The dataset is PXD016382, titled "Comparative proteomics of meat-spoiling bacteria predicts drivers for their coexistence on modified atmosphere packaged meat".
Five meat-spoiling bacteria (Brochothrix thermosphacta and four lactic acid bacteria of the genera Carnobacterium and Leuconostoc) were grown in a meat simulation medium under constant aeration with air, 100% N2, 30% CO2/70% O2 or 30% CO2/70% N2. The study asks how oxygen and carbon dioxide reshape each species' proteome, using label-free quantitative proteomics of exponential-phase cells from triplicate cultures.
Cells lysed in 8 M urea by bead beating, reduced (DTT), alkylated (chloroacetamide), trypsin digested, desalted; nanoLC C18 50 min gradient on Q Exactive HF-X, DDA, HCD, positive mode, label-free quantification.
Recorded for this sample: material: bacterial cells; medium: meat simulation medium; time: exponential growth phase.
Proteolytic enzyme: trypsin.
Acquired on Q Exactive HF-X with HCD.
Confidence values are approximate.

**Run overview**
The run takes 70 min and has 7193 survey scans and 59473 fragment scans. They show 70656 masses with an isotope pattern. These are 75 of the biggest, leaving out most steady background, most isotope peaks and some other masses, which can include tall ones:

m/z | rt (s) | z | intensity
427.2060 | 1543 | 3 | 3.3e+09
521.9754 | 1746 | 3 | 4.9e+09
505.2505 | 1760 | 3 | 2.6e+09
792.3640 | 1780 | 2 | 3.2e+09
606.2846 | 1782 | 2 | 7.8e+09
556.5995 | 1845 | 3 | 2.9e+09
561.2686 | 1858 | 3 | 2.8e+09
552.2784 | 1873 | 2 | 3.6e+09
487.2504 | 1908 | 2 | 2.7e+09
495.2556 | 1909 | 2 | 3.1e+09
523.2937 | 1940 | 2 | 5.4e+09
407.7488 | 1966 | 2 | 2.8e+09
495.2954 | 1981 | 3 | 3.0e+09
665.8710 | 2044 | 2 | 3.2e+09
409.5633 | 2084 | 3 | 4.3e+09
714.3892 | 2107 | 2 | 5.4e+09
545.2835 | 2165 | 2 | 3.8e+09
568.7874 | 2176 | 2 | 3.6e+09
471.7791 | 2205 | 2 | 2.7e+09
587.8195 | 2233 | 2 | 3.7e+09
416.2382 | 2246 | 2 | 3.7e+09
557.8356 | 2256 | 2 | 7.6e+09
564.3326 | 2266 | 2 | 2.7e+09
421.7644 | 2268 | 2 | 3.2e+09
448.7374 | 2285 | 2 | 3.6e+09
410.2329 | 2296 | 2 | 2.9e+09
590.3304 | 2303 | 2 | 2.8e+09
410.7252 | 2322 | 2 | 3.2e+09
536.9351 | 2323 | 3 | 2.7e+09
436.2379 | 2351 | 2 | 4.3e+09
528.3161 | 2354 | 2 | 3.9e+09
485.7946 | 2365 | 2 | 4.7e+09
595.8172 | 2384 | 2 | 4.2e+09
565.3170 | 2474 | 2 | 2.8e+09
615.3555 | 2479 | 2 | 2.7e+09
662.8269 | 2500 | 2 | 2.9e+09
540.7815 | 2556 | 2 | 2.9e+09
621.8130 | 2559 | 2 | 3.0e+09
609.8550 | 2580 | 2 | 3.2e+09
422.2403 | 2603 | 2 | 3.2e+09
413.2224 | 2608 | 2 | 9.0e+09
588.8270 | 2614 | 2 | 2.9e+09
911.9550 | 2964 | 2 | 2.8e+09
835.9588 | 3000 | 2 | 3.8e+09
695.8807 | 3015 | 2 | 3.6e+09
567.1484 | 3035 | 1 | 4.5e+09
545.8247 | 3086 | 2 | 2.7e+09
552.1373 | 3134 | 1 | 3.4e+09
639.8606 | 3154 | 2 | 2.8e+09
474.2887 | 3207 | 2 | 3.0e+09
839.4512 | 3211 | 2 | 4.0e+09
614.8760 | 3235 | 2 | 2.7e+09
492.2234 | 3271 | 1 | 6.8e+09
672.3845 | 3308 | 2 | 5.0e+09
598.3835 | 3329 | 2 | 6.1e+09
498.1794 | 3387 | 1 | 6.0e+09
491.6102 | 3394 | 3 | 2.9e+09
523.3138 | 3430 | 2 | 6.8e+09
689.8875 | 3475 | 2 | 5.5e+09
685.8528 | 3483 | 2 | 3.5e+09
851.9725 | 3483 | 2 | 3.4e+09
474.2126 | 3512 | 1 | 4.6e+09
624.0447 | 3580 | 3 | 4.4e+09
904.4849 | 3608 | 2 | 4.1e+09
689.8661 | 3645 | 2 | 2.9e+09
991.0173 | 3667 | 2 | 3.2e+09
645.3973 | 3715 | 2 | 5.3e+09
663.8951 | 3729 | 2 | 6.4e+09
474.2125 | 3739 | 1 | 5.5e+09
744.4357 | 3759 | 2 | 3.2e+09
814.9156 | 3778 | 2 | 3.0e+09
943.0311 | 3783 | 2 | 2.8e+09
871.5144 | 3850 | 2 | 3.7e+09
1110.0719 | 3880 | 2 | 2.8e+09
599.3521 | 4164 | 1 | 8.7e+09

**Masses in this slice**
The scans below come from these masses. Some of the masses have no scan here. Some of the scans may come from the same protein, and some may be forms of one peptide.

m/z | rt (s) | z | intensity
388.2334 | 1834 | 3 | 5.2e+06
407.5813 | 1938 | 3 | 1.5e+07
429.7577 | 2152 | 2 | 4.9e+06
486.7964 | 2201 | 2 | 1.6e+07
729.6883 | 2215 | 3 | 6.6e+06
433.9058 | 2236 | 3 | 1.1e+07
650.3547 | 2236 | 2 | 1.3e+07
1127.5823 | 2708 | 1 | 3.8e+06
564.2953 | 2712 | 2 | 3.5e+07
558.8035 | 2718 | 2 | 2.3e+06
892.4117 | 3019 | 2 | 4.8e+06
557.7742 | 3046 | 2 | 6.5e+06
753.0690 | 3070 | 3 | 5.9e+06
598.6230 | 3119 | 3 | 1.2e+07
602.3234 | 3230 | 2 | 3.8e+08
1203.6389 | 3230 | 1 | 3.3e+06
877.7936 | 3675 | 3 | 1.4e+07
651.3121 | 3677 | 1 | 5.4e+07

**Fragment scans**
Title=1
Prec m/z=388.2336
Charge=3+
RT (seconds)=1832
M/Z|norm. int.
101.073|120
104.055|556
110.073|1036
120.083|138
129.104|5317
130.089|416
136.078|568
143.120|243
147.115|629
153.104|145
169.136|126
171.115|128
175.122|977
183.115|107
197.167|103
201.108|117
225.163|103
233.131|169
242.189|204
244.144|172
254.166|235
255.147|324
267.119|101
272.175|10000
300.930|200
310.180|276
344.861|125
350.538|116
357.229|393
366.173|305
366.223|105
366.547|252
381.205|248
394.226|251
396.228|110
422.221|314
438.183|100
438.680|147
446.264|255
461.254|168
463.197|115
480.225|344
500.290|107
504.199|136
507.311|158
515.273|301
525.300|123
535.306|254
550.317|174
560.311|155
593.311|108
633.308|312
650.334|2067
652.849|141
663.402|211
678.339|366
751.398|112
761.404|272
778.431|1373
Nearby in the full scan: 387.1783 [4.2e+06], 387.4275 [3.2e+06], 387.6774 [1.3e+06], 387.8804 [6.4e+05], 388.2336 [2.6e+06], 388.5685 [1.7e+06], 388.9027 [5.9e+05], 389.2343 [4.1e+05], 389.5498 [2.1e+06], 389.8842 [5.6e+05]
Call: IKGLNHIDPR (confidence 99%)
Peak labels: 272.175: y2, 110.073: immonium H, 175.122: y1, 480.225: internal-NHID, 255.147: y2-NH3, 422.221: internal-GLNH, 446.264: b8++, 143.120: internal-GL-CO, 254.166: y2-H2O, 663.402: b6, 242.189: b2, 461.254: y8++, 171.115: internal-GL, 525.300: y9++, 350.538: y9+++, 751.398: y6, 500.290: y4, 225.163: b2-NH3

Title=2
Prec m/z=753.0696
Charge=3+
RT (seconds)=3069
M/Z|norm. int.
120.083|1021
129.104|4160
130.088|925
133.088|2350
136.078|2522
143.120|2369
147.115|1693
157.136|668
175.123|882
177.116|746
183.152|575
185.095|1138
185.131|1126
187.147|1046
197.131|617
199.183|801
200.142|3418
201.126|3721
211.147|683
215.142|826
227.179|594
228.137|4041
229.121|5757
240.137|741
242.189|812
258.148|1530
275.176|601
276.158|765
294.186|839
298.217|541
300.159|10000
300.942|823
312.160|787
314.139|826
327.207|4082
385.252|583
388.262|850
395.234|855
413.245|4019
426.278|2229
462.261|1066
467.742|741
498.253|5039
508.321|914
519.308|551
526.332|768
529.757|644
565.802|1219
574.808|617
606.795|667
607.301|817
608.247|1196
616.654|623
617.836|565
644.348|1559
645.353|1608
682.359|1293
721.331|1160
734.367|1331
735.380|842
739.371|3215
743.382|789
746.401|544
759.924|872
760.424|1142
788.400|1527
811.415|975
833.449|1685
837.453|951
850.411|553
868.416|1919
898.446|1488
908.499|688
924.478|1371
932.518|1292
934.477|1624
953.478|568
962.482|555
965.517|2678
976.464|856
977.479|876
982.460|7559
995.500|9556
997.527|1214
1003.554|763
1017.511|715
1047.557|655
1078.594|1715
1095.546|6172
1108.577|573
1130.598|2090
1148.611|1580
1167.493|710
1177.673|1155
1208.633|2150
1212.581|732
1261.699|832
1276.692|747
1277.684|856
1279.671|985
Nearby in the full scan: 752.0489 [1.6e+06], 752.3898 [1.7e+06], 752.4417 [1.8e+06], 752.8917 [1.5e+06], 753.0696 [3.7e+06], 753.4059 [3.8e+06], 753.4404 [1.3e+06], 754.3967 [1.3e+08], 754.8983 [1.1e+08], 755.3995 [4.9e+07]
Call: IKQGGTAYDLTIPSEYMIQK selected as M+1 (confidence 99%)
Peak labels: 995.500: y8, 498.253: y8++, 129.104: y1-H2O, 136.078: immonium Y, 1130.598: b11-H2O, 147.115: y1, 934.477: b9, 1148.611: b11, 258.148: y2-NH3, 898.446: y7, 565.802: b11-H2O++, 608.247: internal-PSEYM, 721.331: internal-PSEYMI, 811.415: y6, 130.088: y1-NH3, 977.479: y8-H2O, 388.262: y3, 1261.699: b12, 314.139: internal-PSE, 242.189: b2, 177.116: b3-NH3++, 467.742: b9++, 1047.557: b10, 574.808: b11++, 275.176: y2, 1108.577: y9, 519.308: y4

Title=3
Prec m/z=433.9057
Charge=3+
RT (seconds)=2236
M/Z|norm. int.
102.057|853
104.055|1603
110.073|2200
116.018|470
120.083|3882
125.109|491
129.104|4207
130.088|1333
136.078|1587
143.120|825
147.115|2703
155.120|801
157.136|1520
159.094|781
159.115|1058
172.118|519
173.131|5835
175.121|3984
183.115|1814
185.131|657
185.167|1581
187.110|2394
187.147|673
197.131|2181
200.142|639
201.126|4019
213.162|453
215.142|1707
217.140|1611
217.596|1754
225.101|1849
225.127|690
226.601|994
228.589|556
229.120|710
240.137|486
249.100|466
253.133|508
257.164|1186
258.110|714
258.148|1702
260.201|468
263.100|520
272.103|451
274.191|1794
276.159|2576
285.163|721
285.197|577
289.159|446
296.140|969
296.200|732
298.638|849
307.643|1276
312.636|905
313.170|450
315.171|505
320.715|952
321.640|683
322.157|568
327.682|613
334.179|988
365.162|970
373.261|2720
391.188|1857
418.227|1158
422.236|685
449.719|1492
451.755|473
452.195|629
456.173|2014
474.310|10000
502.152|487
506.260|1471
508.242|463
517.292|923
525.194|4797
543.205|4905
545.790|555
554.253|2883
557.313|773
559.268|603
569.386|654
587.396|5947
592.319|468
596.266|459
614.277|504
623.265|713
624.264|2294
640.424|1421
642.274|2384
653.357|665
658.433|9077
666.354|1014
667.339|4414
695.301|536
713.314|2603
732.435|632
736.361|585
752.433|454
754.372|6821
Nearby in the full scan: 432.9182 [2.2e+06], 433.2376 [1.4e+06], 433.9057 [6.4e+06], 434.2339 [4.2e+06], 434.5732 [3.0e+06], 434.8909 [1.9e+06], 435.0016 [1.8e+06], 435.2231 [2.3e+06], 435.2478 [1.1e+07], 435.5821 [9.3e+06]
Call: HSAC(+57.02)SVALTVVR (confidence 99%)
Peak labels: 474.310: y4, 658.433: y6, 587.396: y5, 543.205: b5, 525.194: b5-H2O, 175.121: y1, 373.261: y3, 713.314: b7, 187.110: internal-SV, 642.274: b6, 624.264: b6-H2O, 110.073: immonium H, 197.131: internal-LT-H2O, 456.173: b4, 225.101: b2, 274.191: y2, 215.142: internal-LT, 258.148: internal-SVA, 157.136: internal-AL-CO, 640.424: y6-H2O, 257.164: y2-NH3, 159.115: internal-SV-CO, 296.140: b3, 320.715: y6-H2O++, 312.636: b6-H2O++, 321.640: b6++, 187.147: internal-LT-CO, 185.131: internal-AL, 569.386: y5-H2O, 285.197: y5-H2O++, 228.589: b4++, 695.301: b7-H2O, 263.100: b5-H2O++, 614.277: a6, 240.137: internal-SVA-H2O, 272.103: b5++
Probably co-isolated: LSLYDEK (2+, m/z 434.23): 147.115: y1, 201.126: b2, 276.159: y2, 391.188: y3, 554.253: y4, 667.339: y5, 754.372: y6

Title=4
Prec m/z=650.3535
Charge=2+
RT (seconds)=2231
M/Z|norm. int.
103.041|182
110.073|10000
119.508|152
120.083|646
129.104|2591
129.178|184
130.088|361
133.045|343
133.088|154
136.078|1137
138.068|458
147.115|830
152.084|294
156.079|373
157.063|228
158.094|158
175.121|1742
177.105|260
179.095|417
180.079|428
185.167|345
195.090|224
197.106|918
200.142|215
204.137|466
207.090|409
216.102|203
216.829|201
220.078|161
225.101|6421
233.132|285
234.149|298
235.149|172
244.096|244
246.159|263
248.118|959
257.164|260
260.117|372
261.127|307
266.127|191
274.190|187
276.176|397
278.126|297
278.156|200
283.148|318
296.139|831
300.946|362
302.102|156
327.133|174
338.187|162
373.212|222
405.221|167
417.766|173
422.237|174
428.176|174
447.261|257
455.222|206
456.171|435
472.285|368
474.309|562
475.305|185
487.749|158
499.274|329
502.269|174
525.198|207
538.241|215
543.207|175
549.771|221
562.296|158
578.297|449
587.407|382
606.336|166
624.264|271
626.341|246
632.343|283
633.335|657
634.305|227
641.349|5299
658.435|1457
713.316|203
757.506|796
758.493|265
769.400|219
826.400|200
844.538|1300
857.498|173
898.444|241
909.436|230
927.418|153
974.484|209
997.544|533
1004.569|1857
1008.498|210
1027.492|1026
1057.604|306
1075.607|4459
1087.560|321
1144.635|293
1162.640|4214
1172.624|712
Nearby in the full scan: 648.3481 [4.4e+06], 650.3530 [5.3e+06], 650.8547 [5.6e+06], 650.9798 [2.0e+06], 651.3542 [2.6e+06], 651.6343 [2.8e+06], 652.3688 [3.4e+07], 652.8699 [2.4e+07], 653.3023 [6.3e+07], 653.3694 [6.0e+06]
Same neutral mass as scan 3, in a different charge state and at about the same time. The peaks in common include scan 3's b3, b4, b5, b7, y1, y2, y4 and y6.
Call: HSAC(+57.02)SVALTVVR (confidence 99%)
Peak labels: 110.073: immonium H, 225.101: b2, 641.349: precursor-H2O++, 1075.607: y10, 1162.640: y11, 1004.569: y9, 175.121: y1, 658.435: y6, 844.538: y8, 197.106: a2, 296.139: b3, 757.506: y7, 474.309: y4, 456.171: b4, 207.090: b2-H2O, 133.045: immonium C(cam), 1057.604: y10-H2O, 278.126: b3-H2O, 1144.635: y11-H2O, 624.264: b6-H2O, 257.164: y2-NH3, 909.436: b9-H2O, 1008.498: b10-H2O, 525.198: b5-H2O, 455.222: b9-H2O++, 713.316: b7, 826.400: b8, 274.190: y2, 543.207: b5, 428.176: a4, 158.094: y1-NH3

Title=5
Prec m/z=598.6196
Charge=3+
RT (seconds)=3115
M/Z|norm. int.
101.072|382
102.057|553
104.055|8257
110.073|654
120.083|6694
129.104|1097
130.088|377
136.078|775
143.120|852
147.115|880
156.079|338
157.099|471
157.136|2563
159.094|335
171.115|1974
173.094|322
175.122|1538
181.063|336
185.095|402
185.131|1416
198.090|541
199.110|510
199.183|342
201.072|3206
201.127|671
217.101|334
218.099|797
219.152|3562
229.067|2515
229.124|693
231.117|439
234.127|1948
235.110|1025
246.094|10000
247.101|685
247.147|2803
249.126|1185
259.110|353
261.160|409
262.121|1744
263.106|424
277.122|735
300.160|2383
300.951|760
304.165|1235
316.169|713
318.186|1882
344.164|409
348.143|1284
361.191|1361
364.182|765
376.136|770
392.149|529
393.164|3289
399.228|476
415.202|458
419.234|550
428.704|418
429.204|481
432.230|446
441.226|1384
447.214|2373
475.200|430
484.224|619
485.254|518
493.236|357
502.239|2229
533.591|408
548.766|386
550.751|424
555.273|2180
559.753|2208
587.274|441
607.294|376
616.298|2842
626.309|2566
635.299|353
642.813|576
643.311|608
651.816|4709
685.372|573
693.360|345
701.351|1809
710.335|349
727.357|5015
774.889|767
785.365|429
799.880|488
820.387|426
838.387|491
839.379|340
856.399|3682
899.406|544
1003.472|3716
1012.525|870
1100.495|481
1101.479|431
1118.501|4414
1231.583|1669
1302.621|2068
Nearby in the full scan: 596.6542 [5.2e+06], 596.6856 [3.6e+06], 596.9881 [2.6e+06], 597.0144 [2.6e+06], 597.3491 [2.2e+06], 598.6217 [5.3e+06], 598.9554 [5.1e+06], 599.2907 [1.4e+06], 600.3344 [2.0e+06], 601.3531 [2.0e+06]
Call: MNFVALDFETANHER (confidence 90%)
Peak labels: 246.094: b2, 104.055: immonium M, 120.083: immonium F, 727.357: y6, 651.816: y11++, 1118.501: y9, 1003.472: y8, 856.399: y7, 219.152: internal-FV-CO, 393.164: b3, 616.298: y10++, 247.147: internal-FV, 626.309: y5, 157.136: internal-AL-CO, 229.067: b2-NH3, 300.160: internal-ALD, 502.239: y8++, 559.753: y9++, 555.273: y4, 1302.621: y11, 171.115: internal-VA, 234.127: internal-NF-CO, 318.186: internal-FVA, 701.351: y12++, 262.121: internal-NF, 1231.583: y10, 175.122: y1, 185.131: internal-AL, 441.226: y3, 361.191: internal-NFV, 304.165: y2, 249.126: internal-FE-CO, 235.110: internal-DF-CO, 143.120: internal-VA-CO, 218.099: a2, 376.136: b3-NH3, 774.889: y13++, 364.182: y6++, 277.122: internal-FE, 110.073: immonium H, 643.311: y11-H2O++ 13C, 642.813: y11-H2O++, 102.057: immonium E, 392.149: internal-DFE, 838.387: y7-H2O, 1100.495: y9-H2O, 399.228: internal-VALD, 432.230: internal-NFVA, 1101.479: y9-NH3, 263.106: internal-DF, 550.751: y9-H2O++, 428.704: y7++, 607.294: y10-H2O++, 493.236: y8-H2O++, 259.110: internal-FE-H2O, 710.335: y6-NH3, 839.379: y7-NH3, 173.094: internal-TA

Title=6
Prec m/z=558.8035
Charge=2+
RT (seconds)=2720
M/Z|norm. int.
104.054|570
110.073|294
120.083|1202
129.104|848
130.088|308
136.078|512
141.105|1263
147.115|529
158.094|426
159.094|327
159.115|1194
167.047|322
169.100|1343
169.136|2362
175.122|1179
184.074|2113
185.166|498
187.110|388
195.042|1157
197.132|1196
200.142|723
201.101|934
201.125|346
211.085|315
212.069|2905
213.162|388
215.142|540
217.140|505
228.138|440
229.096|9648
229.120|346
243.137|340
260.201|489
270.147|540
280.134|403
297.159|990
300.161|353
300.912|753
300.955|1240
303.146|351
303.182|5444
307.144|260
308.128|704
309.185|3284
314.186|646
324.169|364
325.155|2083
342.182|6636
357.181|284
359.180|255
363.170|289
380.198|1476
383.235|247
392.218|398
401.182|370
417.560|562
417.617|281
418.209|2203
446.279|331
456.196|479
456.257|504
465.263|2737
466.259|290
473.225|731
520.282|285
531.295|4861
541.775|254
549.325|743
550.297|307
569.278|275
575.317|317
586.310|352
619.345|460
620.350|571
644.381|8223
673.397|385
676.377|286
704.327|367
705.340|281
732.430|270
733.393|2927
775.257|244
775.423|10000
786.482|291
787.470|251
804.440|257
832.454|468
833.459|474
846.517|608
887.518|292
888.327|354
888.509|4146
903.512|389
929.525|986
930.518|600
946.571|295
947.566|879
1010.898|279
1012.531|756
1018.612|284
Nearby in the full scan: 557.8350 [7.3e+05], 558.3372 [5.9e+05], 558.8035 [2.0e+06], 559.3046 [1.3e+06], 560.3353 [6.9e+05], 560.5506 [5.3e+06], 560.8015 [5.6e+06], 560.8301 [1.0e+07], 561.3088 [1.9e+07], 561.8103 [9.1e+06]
Call: NNLMLIDGAR (confidence 99%)
Peak labels: 775.423: y7, 229.096: b2, 644.381: y6, 342.182: b3, 303.182: y3, 531.295: y5, 888.509: y8, 212.069: b2-NH3, 418.209: y4, 325.155: b3-NH3, 175.122: y1, 201.101: a2, 473.225: b4, 200.142: internal-NL-CO, 314.186: a3, 104.054: immonium M, 456.196: b4-NH3, 228.138: internal-NL, 158.094: y1-NH3, 401.182: y4-NH3, 324.169: b3-H2O, 586.310: b5, 201.125: internal-ID-CO, 229.120: internal-ID, 211.085: b2-H2O, 357.181: internal-IDGA, 569.278: b5-NH3, 359.180: internal-NLM

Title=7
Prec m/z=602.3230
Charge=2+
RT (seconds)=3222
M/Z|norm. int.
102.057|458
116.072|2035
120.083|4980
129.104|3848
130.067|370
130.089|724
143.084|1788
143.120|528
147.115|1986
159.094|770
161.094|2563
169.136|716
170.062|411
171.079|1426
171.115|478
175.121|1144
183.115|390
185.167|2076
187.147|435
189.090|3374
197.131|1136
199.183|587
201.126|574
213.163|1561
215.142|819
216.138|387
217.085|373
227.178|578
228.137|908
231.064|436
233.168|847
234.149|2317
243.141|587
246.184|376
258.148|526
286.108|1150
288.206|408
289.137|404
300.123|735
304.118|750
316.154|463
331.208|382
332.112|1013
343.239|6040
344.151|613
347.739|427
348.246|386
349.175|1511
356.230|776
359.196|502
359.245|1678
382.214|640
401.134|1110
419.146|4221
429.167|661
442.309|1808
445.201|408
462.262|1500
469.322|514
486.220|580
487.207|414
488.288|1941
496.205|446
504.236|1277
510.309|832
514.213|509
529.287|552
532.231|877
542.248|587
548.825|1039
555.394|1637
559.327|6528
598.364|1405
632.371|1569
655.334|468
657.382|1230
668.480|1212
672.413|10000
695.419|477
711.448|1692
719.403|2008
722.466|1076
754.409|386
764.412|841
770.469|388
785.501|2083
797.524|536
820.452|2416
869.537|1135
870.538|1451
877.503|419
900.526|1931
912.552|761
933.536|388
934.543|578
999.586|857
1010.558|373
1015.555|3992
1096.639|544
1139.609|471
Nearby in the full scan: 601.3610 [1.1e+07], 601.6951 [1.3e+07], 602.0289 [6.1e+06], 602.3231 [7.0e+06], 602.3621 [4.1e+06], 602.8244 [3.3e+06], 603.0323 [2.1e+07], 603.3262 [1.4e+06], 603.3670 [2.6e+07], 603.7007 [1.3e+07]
Call: STDDILAEALR (confidence 99%)
Peak labels: 672.413: y6, 559.327: y5, 419.146: b4, 1015.555: y9, 189.090: b2, 161.094: a2, 785.501: y7, 488.288: y4, 900.526: y8, 359.245: y3, 171.079: b2-H2O, 504.236: a5, 286.108: b3-H2O, 175.121: y1, 401.134: b4-H2O, 332.112: internal-TDD, 532.231: b5, 304.118: b3, 344.151: internal-DDI, 102.057: immonium E, 288.206: y2, 445.201: internal-TDDI
Probably co-isolated: LNKIELPSDELIVPVK (3+, m/z 603.03): 147.115: y1, 228.137: b2, 246.184: y2, 343.239: y3, 442.309: y4, 469.322: b4, 555.394: y5, 598.364: b5, 668.480: y6, 711.448: b6, 797.524: y7, 912.552: y8, 999.586: y9, 1096.639: y10, 1139.609: b10

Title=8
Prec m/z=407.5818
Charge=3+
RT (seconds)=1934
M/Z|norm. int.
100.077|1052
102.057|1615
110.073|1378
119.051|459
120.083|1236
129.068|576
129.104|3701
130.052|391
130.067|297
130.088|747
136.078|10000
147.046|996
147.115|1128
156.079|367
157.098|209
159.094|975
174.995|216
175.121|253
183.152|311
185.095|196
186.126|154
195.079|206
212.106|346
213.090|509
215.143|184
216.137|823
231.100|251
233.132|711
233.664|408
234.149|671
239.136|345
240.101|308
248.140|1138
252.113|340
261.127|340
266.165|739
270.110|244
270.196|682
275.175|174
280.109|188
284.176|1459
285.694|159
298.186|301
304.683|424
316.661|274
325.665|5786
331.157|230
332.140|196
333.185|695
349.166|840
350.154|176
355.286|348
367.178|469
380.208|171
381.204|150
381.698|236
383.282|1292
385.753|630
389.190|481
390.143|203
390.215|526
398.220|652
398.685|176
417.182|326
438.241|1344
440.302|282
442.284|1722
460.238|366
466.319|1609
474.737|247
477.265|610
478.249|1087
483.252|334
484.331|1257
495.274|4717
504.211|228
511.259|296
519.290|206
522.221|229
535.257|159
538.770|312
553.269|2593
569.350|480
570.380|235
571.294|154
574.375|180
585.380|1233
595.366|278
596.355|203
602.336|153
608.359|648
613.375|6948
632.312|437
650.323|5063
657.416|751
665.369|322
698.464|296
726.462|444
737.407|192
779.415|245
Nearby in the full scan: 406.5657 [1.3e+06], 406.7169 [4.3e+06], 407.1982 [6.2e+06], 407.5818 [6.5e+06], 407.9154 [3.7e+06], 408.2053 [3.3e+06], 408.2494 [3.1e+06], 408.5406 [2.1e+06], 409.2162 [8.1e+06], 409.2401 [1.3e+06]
Call: RLLTELPNHK (confidence 99%)
Peak labels: 613.375: b5, 495.274: y4, 129.104: y1-H2O, 102.057: immonium E, 466.319: b4-H2O, 284.176: y2, 110.073: immonium H, 383.282: b3, 484.331: b4, 585.380: a5, 248.140: y4++, 147.115: y1, 478.249: y4-NH3, 349.166: internal-PNH, 130.088: y1-NH3, 266.165: y2-H2O, 270.196: b2, 398.220: y3, 608.359: y5, 477.265: y4-H2O, 726.462: b6, 304.683: y5++, 233.664: b4-H2O++, 355.286: a3, 298.186: b5-H2O++, 698.464: a6, 595.366: b5-H2O, 737.407: y6, 380.208: y3-H2O

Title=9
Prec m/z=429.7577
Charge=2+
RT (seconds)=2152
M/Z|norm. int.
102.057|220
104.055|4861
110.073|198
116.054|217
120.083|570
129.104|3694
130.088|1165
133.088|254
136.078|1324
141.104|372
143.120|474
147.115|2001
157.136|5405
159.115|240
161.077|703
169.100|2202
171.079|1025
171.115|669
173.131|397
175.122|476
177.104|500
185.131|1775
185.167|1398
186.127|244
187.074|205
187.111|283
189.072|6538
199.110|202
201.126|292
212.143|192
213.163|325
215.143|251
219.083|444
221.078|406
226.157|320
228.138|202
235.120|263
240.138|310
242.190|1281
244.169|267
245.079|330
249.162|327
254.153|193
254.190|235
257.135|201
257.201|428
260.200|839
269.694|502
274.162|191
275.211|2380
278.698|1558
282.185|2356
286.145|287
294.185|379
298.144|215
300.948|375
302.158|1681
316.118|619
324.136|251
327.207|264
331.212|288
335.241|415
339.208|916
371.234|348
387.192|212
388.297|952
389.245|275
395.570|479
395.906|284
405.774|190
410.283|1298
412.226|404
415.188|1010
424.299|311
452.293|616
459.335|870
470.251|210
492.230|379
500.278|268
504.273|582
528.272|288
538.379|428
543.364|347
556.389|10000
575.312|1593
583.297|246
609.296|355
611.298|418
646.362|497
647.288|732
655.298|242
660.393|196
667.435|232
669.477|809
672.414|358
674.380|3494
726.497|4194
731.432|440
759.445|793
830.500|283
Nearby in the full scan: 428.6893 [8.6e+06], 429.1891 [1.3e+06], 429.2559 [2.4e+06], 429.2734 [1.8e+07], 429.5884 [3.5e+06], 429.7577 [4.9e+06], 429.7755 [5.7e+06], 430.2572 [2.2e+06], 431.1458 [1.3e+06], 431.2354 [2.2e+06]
Call: AIVADEIK (confidence 95%)
Peak labels: 157.136: a2, 129.104: y1-H2O, 674.380: y6, 147.115: y1, 185.131: b2, 575.312: y5, 242.190: y2-H2O, 130.088: y1-NH3, 260.200: y2, 504.273: y4, 371.234: y3-H2O, 389.245: y3, 102.057: immonium E
Probably co-isolated: VSELVGVR (2+, m/z 429.76): 175.122: y1, 187.111: b2, 331.212: y3, 543.364: y5, 672.414: y6, 759.445: y7

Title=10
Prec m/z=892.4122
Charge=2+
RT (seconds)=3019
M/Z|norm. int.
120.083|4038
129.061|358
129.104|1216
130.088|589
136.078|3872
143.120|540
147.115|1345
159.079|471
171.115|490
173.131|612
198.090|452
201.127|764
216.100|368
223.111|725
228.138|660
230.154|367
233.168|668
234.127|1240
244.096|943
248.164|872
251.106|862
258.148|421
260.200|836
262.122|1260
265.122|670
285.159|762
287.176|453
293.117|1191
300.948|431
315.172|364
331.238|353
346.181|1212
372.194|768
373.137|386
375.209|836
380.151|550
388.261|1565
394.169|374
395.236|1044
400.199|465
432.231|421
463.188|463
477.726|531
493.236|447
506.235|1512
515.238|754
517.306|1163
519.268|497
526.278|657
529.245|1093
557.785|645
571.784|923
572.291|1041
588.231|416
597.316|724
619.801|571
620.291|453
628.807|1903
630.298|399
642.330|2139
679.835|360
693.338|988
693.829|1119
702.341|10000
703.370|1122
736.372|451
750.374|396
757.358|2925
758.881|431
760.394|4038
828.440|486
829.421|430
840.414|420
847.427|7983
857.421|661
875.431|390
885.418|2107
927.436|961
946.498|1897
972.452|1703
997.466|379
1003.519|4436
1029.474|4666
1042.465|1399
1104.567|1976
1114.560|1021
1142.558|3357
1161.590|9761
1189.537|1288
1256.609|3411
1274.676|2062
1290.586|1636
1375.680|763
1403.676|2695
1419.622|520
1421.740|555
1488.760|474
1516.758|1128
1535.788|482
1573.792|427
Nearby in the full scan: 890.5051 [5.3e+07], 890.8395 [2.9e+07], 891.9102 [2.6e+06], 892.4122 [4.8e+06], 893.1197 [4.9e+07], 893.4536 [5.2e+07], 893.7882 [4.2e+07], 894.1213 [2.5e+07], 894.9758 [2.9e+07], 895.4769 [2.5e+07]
Call: ISYETFDSNEAMFTK selected as M+1 (confidence 99%)
Peak labels: 120.083: immonium F, 136.078: immonium Y, 1290.586: y11, 1042.465: y9, 147.115: y1, 1189.537: y10, 129.104: y1-H2O, 346.181: b3-H2O, 395.236: y3, 927.436: y8, 248.164: y2, 201.127: b2, 597.316: y5, 526.278: y4, 173.131: a2, 130.088: y1-NH3, 1419.622: y12, 493.236: b4, 230.154: y2-H2O

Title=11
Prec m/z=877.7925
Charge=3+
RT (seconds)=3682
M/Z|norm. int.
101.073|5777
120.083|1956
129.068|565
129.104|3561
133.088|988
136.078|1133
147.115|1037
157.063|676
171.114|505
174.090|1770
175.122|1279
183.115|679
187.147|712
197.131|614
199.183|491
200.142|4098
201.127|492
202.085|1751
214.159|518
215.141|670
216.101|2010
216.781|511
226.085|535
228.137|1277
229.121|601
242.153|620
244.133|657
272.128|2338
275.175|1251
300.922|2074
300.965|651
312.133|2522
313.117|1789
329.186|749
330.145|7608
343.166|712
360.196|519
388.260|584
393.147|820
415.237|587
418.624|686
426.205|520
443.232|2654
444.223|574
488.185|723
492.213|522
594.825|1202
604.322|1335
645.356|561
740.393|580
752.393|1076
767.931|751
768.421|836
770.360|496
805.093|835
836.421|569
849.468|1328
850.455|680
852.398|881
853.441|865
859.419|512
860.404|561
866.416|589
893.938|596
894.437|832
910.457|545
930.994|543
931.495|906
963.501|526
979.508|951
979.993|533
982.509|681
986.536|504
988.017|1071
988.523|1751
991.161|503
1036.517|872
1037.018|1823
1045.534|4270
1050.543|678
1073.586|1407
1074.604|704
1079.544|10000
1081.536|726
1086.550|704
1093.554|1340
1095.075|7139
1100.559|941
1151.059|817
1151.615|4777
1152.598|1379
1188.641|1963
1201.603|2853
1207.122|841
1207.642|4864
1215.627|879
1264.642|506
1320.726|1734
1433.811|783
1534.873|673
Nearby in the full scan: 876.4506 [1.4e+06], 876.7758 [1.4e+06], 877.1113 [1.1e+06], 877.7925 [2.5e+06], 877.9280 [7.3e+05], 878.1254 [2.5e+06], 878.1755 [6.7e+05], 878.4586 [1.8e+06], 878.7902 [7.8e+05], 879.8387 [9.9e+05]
Call: NSQIVDNYYTLIKPETPFFWR (confidence 99%)
Peak labels: 1079.544: y8, 330.145: b3, 1095.075: y17++, 101.073: immonium Q, 1207.642: y9, 1151.615: y18++, 1045.534: y16++, 443.232: b4, 312.133: b3-H2O, 216.101: internal-SQ, 120.083: immonium F, 1037.018: y16-NH3++, 313.117: b3-NH3, 174.090: a2, 202.085: b2, 988.523: y15++ 13C, 1320.726: y10, 604.322: y9++, 849.468: y13++, 175.122: y1, 136.078: immonium Y, 752.393: y5, 988.017: y15++, 979.508: y15-NH3++, 931.495: b16-H2O++, 1215.627: y19++, 1036.517: y16-H2O++, 853.441: y6, 1207.122: y19-NH3++, 393.147: internal-DNY, 1433.811: y11, 767.931: y12++, 329.186: internal-SQI, 187.147: internal-TL-CO, 1086.550: y17-NH3++, 1534.873: y12, 215.141: internal-TL, 242.153: internal-QI, 197.131: internal-TL-H2O, 415.237: a4, 836.421: y6-NH3, 930.994: y14++, 979.993: b17-H2O++, 492.213: internal-VDNY, 426.205: b4-NH3, 214.159: internal-QI-CO

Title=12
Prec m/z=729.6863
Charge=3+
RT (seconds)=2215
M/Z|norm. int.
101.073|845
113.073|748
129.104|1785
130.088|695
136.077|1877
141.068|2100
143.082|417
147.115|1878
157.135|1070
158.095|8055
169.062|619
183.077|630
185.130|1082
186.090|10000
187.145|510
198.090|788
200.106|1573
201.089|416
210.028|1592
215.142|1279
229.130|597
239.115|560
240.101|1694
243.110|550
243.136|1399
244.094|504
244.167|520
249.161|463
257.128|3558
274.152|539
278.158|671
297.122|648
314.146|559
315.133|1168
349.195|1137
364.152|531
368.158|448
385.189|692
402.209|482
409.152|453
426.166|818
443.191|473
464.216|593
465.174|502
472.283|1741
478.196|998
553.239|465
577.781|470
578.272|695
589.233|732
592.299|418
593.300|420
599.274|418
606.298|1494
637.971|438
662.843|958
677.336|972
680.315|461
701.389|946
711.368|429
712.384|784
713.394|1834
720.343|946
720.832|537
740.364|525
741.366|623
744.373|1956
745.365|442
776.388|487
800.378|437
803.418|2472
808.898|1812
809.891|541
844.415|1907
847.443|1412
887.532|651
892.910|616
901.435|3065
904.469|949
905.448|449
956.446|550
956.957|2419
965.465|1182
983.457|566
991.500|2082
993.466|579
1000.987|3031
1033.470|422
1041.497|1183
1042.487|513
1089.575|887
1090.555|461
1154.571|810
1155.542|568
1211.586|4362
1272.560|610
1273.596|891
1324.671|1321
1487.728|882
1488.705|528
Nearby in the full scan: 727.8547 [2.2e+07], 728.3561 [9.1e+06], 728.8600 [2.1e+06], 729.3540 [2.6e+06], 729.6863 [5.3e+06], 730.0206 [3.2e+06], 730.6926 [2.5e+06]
Call: NAAQNAEYIGYSTPNKDAMK selected as M+1 (confidence 99%)
Peak labels: 186.090: b2, 158.095: a2, 1211.586: y11, 257.128: b3, 901.435: y16++, 1000.987: y18++, 803.418: y7, 956.957: y17-NH3++, 991.500: y9, 744.373: y13++, 844.415: y15++, 147.115: y1, 136.077: immonium Y, 808.898: y14++, 129.104: y1-H2O, 240.101: b3-NH3, 200.106: internal-AQ, 606.298: y11++, 1324.671: y12, 965.465: y17++, 315.133: internal-NAE, 349.195: y3, 478.196: internal-NAEY, 662.843: y12++, 904.469: y8, 1487.728: y13, 101.073: immonium Q, 1154.571: y10, 130.088: y1-NH3, 385.189: b4, 278.158: y2, 297.122: internal-NAE-H2O, 183.077: internal-AE-H2O, 169.062: b2-NH3, 229.130: a3, 239.115: b3-H2O, 243.110: internal-QN, 364.152: internal-AEY, 402.209: y7++, 443.191: internal-QNAE, 577.781: y10++, 553.239: b6-NH3, 368.158: b4-NH3, 800.378: y14-NH3++, 143.082: internal-AA, 201.089: internal-AE

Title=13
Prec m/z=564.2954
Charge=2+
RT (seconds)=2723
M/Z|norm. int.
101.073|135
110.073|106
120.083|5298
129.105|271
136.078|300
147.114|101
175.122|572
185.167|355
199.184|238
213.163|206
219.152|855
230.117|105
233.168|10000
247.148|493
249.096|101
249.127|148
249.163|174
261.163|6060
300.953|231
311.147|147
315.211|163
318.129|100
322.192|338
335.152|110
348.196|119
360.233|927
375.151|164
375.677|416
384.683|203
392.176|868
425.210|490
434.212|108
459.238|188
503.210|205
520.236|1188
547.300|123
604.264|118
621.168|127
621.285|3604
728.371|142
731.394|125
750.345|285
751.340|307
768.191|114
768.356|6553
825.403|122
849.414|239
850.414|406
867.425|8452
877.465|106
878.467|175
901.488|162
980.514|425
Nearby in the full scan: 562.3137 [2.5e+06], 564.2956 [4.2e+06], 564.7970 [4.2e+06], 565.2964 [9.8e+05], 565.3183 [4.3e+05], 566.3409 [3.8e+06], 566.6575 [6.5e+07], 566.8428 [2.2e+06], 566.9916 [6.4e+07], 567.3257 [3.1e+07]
Call: FIVFTQGC(+57.02)R (confidence 99%)
Peak labels: 233.168: a2, 867.425: y7, 768.356: y6, 261.163: b2, 120.083: immonium F, 621.285: y5, 520.236: y4, 360.233: b3, 392.176: y3, 219.152: internal-VF-CO, 175.122: y1, 247.148: internal-VF, 425.210: y7-H2O++, 980.514: y8, 375.677: y6-H2O++, 185.167: internal-IV-CO, 750.345: y6-H2O, 849.414: y7-H2O, 213.163: internal-IV, 503.210: y4-NH3, 384.683: y6++, 375.151: y3-NH3, 249.127: internal-FT, 311.147: y5++, 101.073: immonium Q, 348.196: internal-VFT, 604.264: y5-NH3, 335.152: y2, 434.212: y7++, 230.117: internal-TQ, 318.129: y2-NH3

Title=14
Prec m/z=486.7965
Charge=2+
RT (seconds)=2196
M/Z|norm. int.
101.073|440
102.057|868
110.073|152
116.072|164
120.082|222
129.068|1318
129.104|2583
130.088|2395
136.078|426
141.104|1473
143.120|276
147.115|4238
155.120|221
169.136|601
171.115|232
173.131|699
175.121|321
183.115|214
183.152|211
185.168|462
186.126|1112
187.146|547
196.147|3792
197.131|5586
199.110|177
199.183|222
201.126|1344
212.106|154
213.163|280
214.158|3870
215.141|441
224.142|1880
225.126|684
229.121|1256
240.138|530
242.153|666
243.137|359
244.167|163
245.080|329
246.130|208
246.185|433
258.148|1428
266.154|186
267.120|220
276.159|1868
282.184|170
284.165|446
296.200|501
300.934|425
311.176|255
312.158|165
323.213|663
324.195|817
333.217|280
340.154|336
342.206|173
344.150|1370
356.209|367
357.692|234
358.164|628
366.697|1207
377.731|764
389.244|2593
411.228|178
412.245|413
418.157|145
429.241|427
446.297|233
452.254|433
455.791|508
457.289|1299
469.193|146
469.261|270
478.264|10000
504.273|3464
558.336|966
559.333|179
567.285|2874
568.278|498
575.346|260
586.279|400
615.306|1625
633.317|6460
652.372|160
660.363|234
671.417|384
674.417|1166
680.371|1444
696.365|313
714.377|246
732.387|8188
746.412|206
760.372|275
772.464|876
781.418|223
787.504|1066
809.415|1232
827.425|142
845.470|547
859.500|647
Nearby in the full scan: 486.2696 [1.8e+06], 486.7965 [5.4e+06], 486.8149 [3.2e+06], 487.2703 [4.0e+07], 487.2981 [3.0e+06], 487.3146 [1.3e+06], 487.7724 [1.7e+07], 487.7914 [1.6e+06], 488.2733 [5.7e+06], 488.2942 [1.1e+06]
Call: LSTLTPNVK (confidence 90%)
Peak labels: 147.115: y1, 129.104: y1-H2O, 130.088: y1-NH3, 201.126: b2, 558.336: y5, 772.464: y7, 377.731: y7-H2O++, 173.131: a2, 859.500: y8, 284.165: b3-H2O, 246.185: y2, 671.417: y6, 183.115: b2-H2O

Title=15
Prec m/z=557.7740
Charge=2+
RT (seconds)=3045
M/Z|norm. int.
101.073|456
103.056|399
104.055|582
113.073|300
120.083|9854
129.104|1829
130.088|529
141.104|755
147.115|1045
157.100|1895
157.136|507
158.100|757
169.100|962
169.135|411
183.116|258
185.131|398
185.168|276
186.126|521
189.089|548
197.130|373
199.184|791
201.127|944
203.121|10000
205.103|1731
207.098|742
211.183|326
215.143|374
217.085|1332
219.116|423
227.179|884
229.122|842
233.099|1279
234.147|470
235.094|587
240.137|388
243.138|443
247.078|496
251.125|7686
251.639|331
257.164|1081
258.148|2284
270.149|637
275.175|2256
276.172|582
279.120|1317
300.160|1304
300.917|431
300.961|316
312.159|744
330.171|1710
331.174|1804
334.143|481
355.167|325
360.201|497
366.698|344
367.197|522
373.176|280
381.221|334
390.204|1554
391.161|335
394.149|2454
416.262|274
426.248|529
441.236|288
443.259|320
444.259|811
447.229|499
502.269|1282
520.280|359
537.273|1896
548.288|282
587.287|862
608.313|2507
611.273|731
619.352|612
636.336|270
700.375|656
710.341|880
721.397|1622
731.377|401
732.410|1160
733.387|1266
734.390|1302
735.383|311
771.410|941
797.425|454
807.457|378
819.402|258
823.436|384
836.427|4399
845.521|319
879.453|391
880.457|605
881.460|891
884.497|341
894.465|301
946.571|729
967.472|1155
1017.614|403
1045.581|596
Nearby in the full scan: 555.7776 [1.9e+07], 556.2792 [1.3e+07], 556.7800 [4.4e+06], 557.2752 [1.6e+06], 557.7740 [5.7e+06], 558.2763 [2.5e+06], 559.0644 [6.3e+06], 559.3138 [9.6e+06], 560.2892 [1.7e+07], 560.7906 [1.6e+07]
Call: FMDLAFDQK (confidence 99%)
Peak labels: 120.083: immonium F, 251.125: a2, 836.427: y7, 608.313: y5, 394.149: b3, 258.148: y2-NH3, 275.175: y2, 537.273: y4, 129.104: y1-H2O, 721.397: y6, 390.204: y3, 279.120: b2, 300.160: internal-DLA, 967.472: y8, 257.164: y2-H2O, 147.115: y1, 104.055: immonium M, 130.088: y1-NH3, 447.229: internal-DLAF, 334.143: internal-AFD, 101.073: immonium Q, 373.176: y3-NH3, 819.402: y7-NH3

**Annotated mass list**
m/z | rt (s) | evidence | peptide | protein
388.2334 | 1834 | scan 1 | IKGLNHIDPR | Spermidine/putrescine ABC transporter substrate-binding protein (A0A7Z8CYE8)
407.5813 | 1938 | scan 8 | RLLTELPNHK | DNA polymerase III polC-type (A0A7Z8D0I1)
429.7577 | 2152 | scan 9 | AIVADEIK | Spermidine/putrescine ABC transporter substrate-binding protein (A0A7Z8CYE8)
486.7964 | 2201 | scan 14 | LSTLTPNVK | Spermidine/putrescine ABC transporter substrate-binding protein (A0A7Z8CYE8)
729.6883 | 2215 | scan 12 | NAAQNAEYIGYSTPNKDAMK selected as M+1 | Spermidine/putrescine ABC transporter substrate-binding protein (A0A7Z8CYE8)
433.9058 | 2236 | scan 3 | HSAC(+57.02)SVALTVVR | DNA polymerase III polC-type (A0A7Z8D0I1)
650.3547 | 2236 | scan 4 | HSAC(+57.02)SVALTVVR | DNA polymerase III polC-type (A0A7Z8D0I1)
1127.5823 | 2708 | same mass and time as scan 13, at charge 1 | FIVFTQGC(+57.02)R | pflA
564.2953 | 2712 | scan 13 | FIVFTQGC(+57.02)R | pflA
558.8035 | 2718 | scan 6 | NNLMLIDGAR | Spermidine/putrescine ABC transporter substrate-binding protein (A0A7Z8CYE8)
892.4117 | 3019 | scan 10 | ISYETFDSNEAMFTK selected as M+1 | Spermidine/putrescine ABC transporter substrate-binding protein (A0A7Z8CYE8)
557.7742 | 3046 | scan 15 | FMDLAFDQK | Spermidine/putrescine ABC transporter substrate-binding protein (A0A7Z8CYE8)
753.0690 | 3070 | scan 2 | IKQGGTAYDLTIPSEYMIQK selected as M+1 | Spermidine/putrescine ABC transporter substrate-binding protein (A0A7Z8CYE8)
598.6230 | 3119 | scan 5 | MNFVALDFETANHER | DNA polymerase III polC-type (A0A7Z8D0I1)
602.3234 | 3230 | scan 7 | STDDILAEALR | pflA
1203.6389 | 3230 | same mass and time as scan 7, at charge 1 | STDDILAEALR | pflA
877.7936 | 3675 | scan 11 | NSQIVDNYYTLIKPETPFFWR | DNA polymerase III polC-type (A0A7Z8D0I1)
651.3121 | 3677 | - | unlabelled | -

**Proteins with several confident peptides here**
- Scans 1, 2, 6, 9, 10, 12, 14 and 15: 8 peptides of Spermidine/putrescine ABC transporter substrate-binding protein (CKN69_06885, A0A7Z8CYE8). These scans cover residues 62-96, 111-129, 168-177, 206-222 and 290-309 of its 357 residues.
- Scans 3, 4, 5, 8 and 11: 4 peptides of DNA polymerase III polC-type (CKN69_06970, A0A7Z8D0I1). These scans cover residues 1-48 and 120-129 of its 177 residues.
- Scans 7 and 13: 2 peptides of Pyruvate formate-lyase-activating enzyme (pflA, A0A2R8A0A5). These scans cover residues 25-33 and 54-64 of its 252 residues.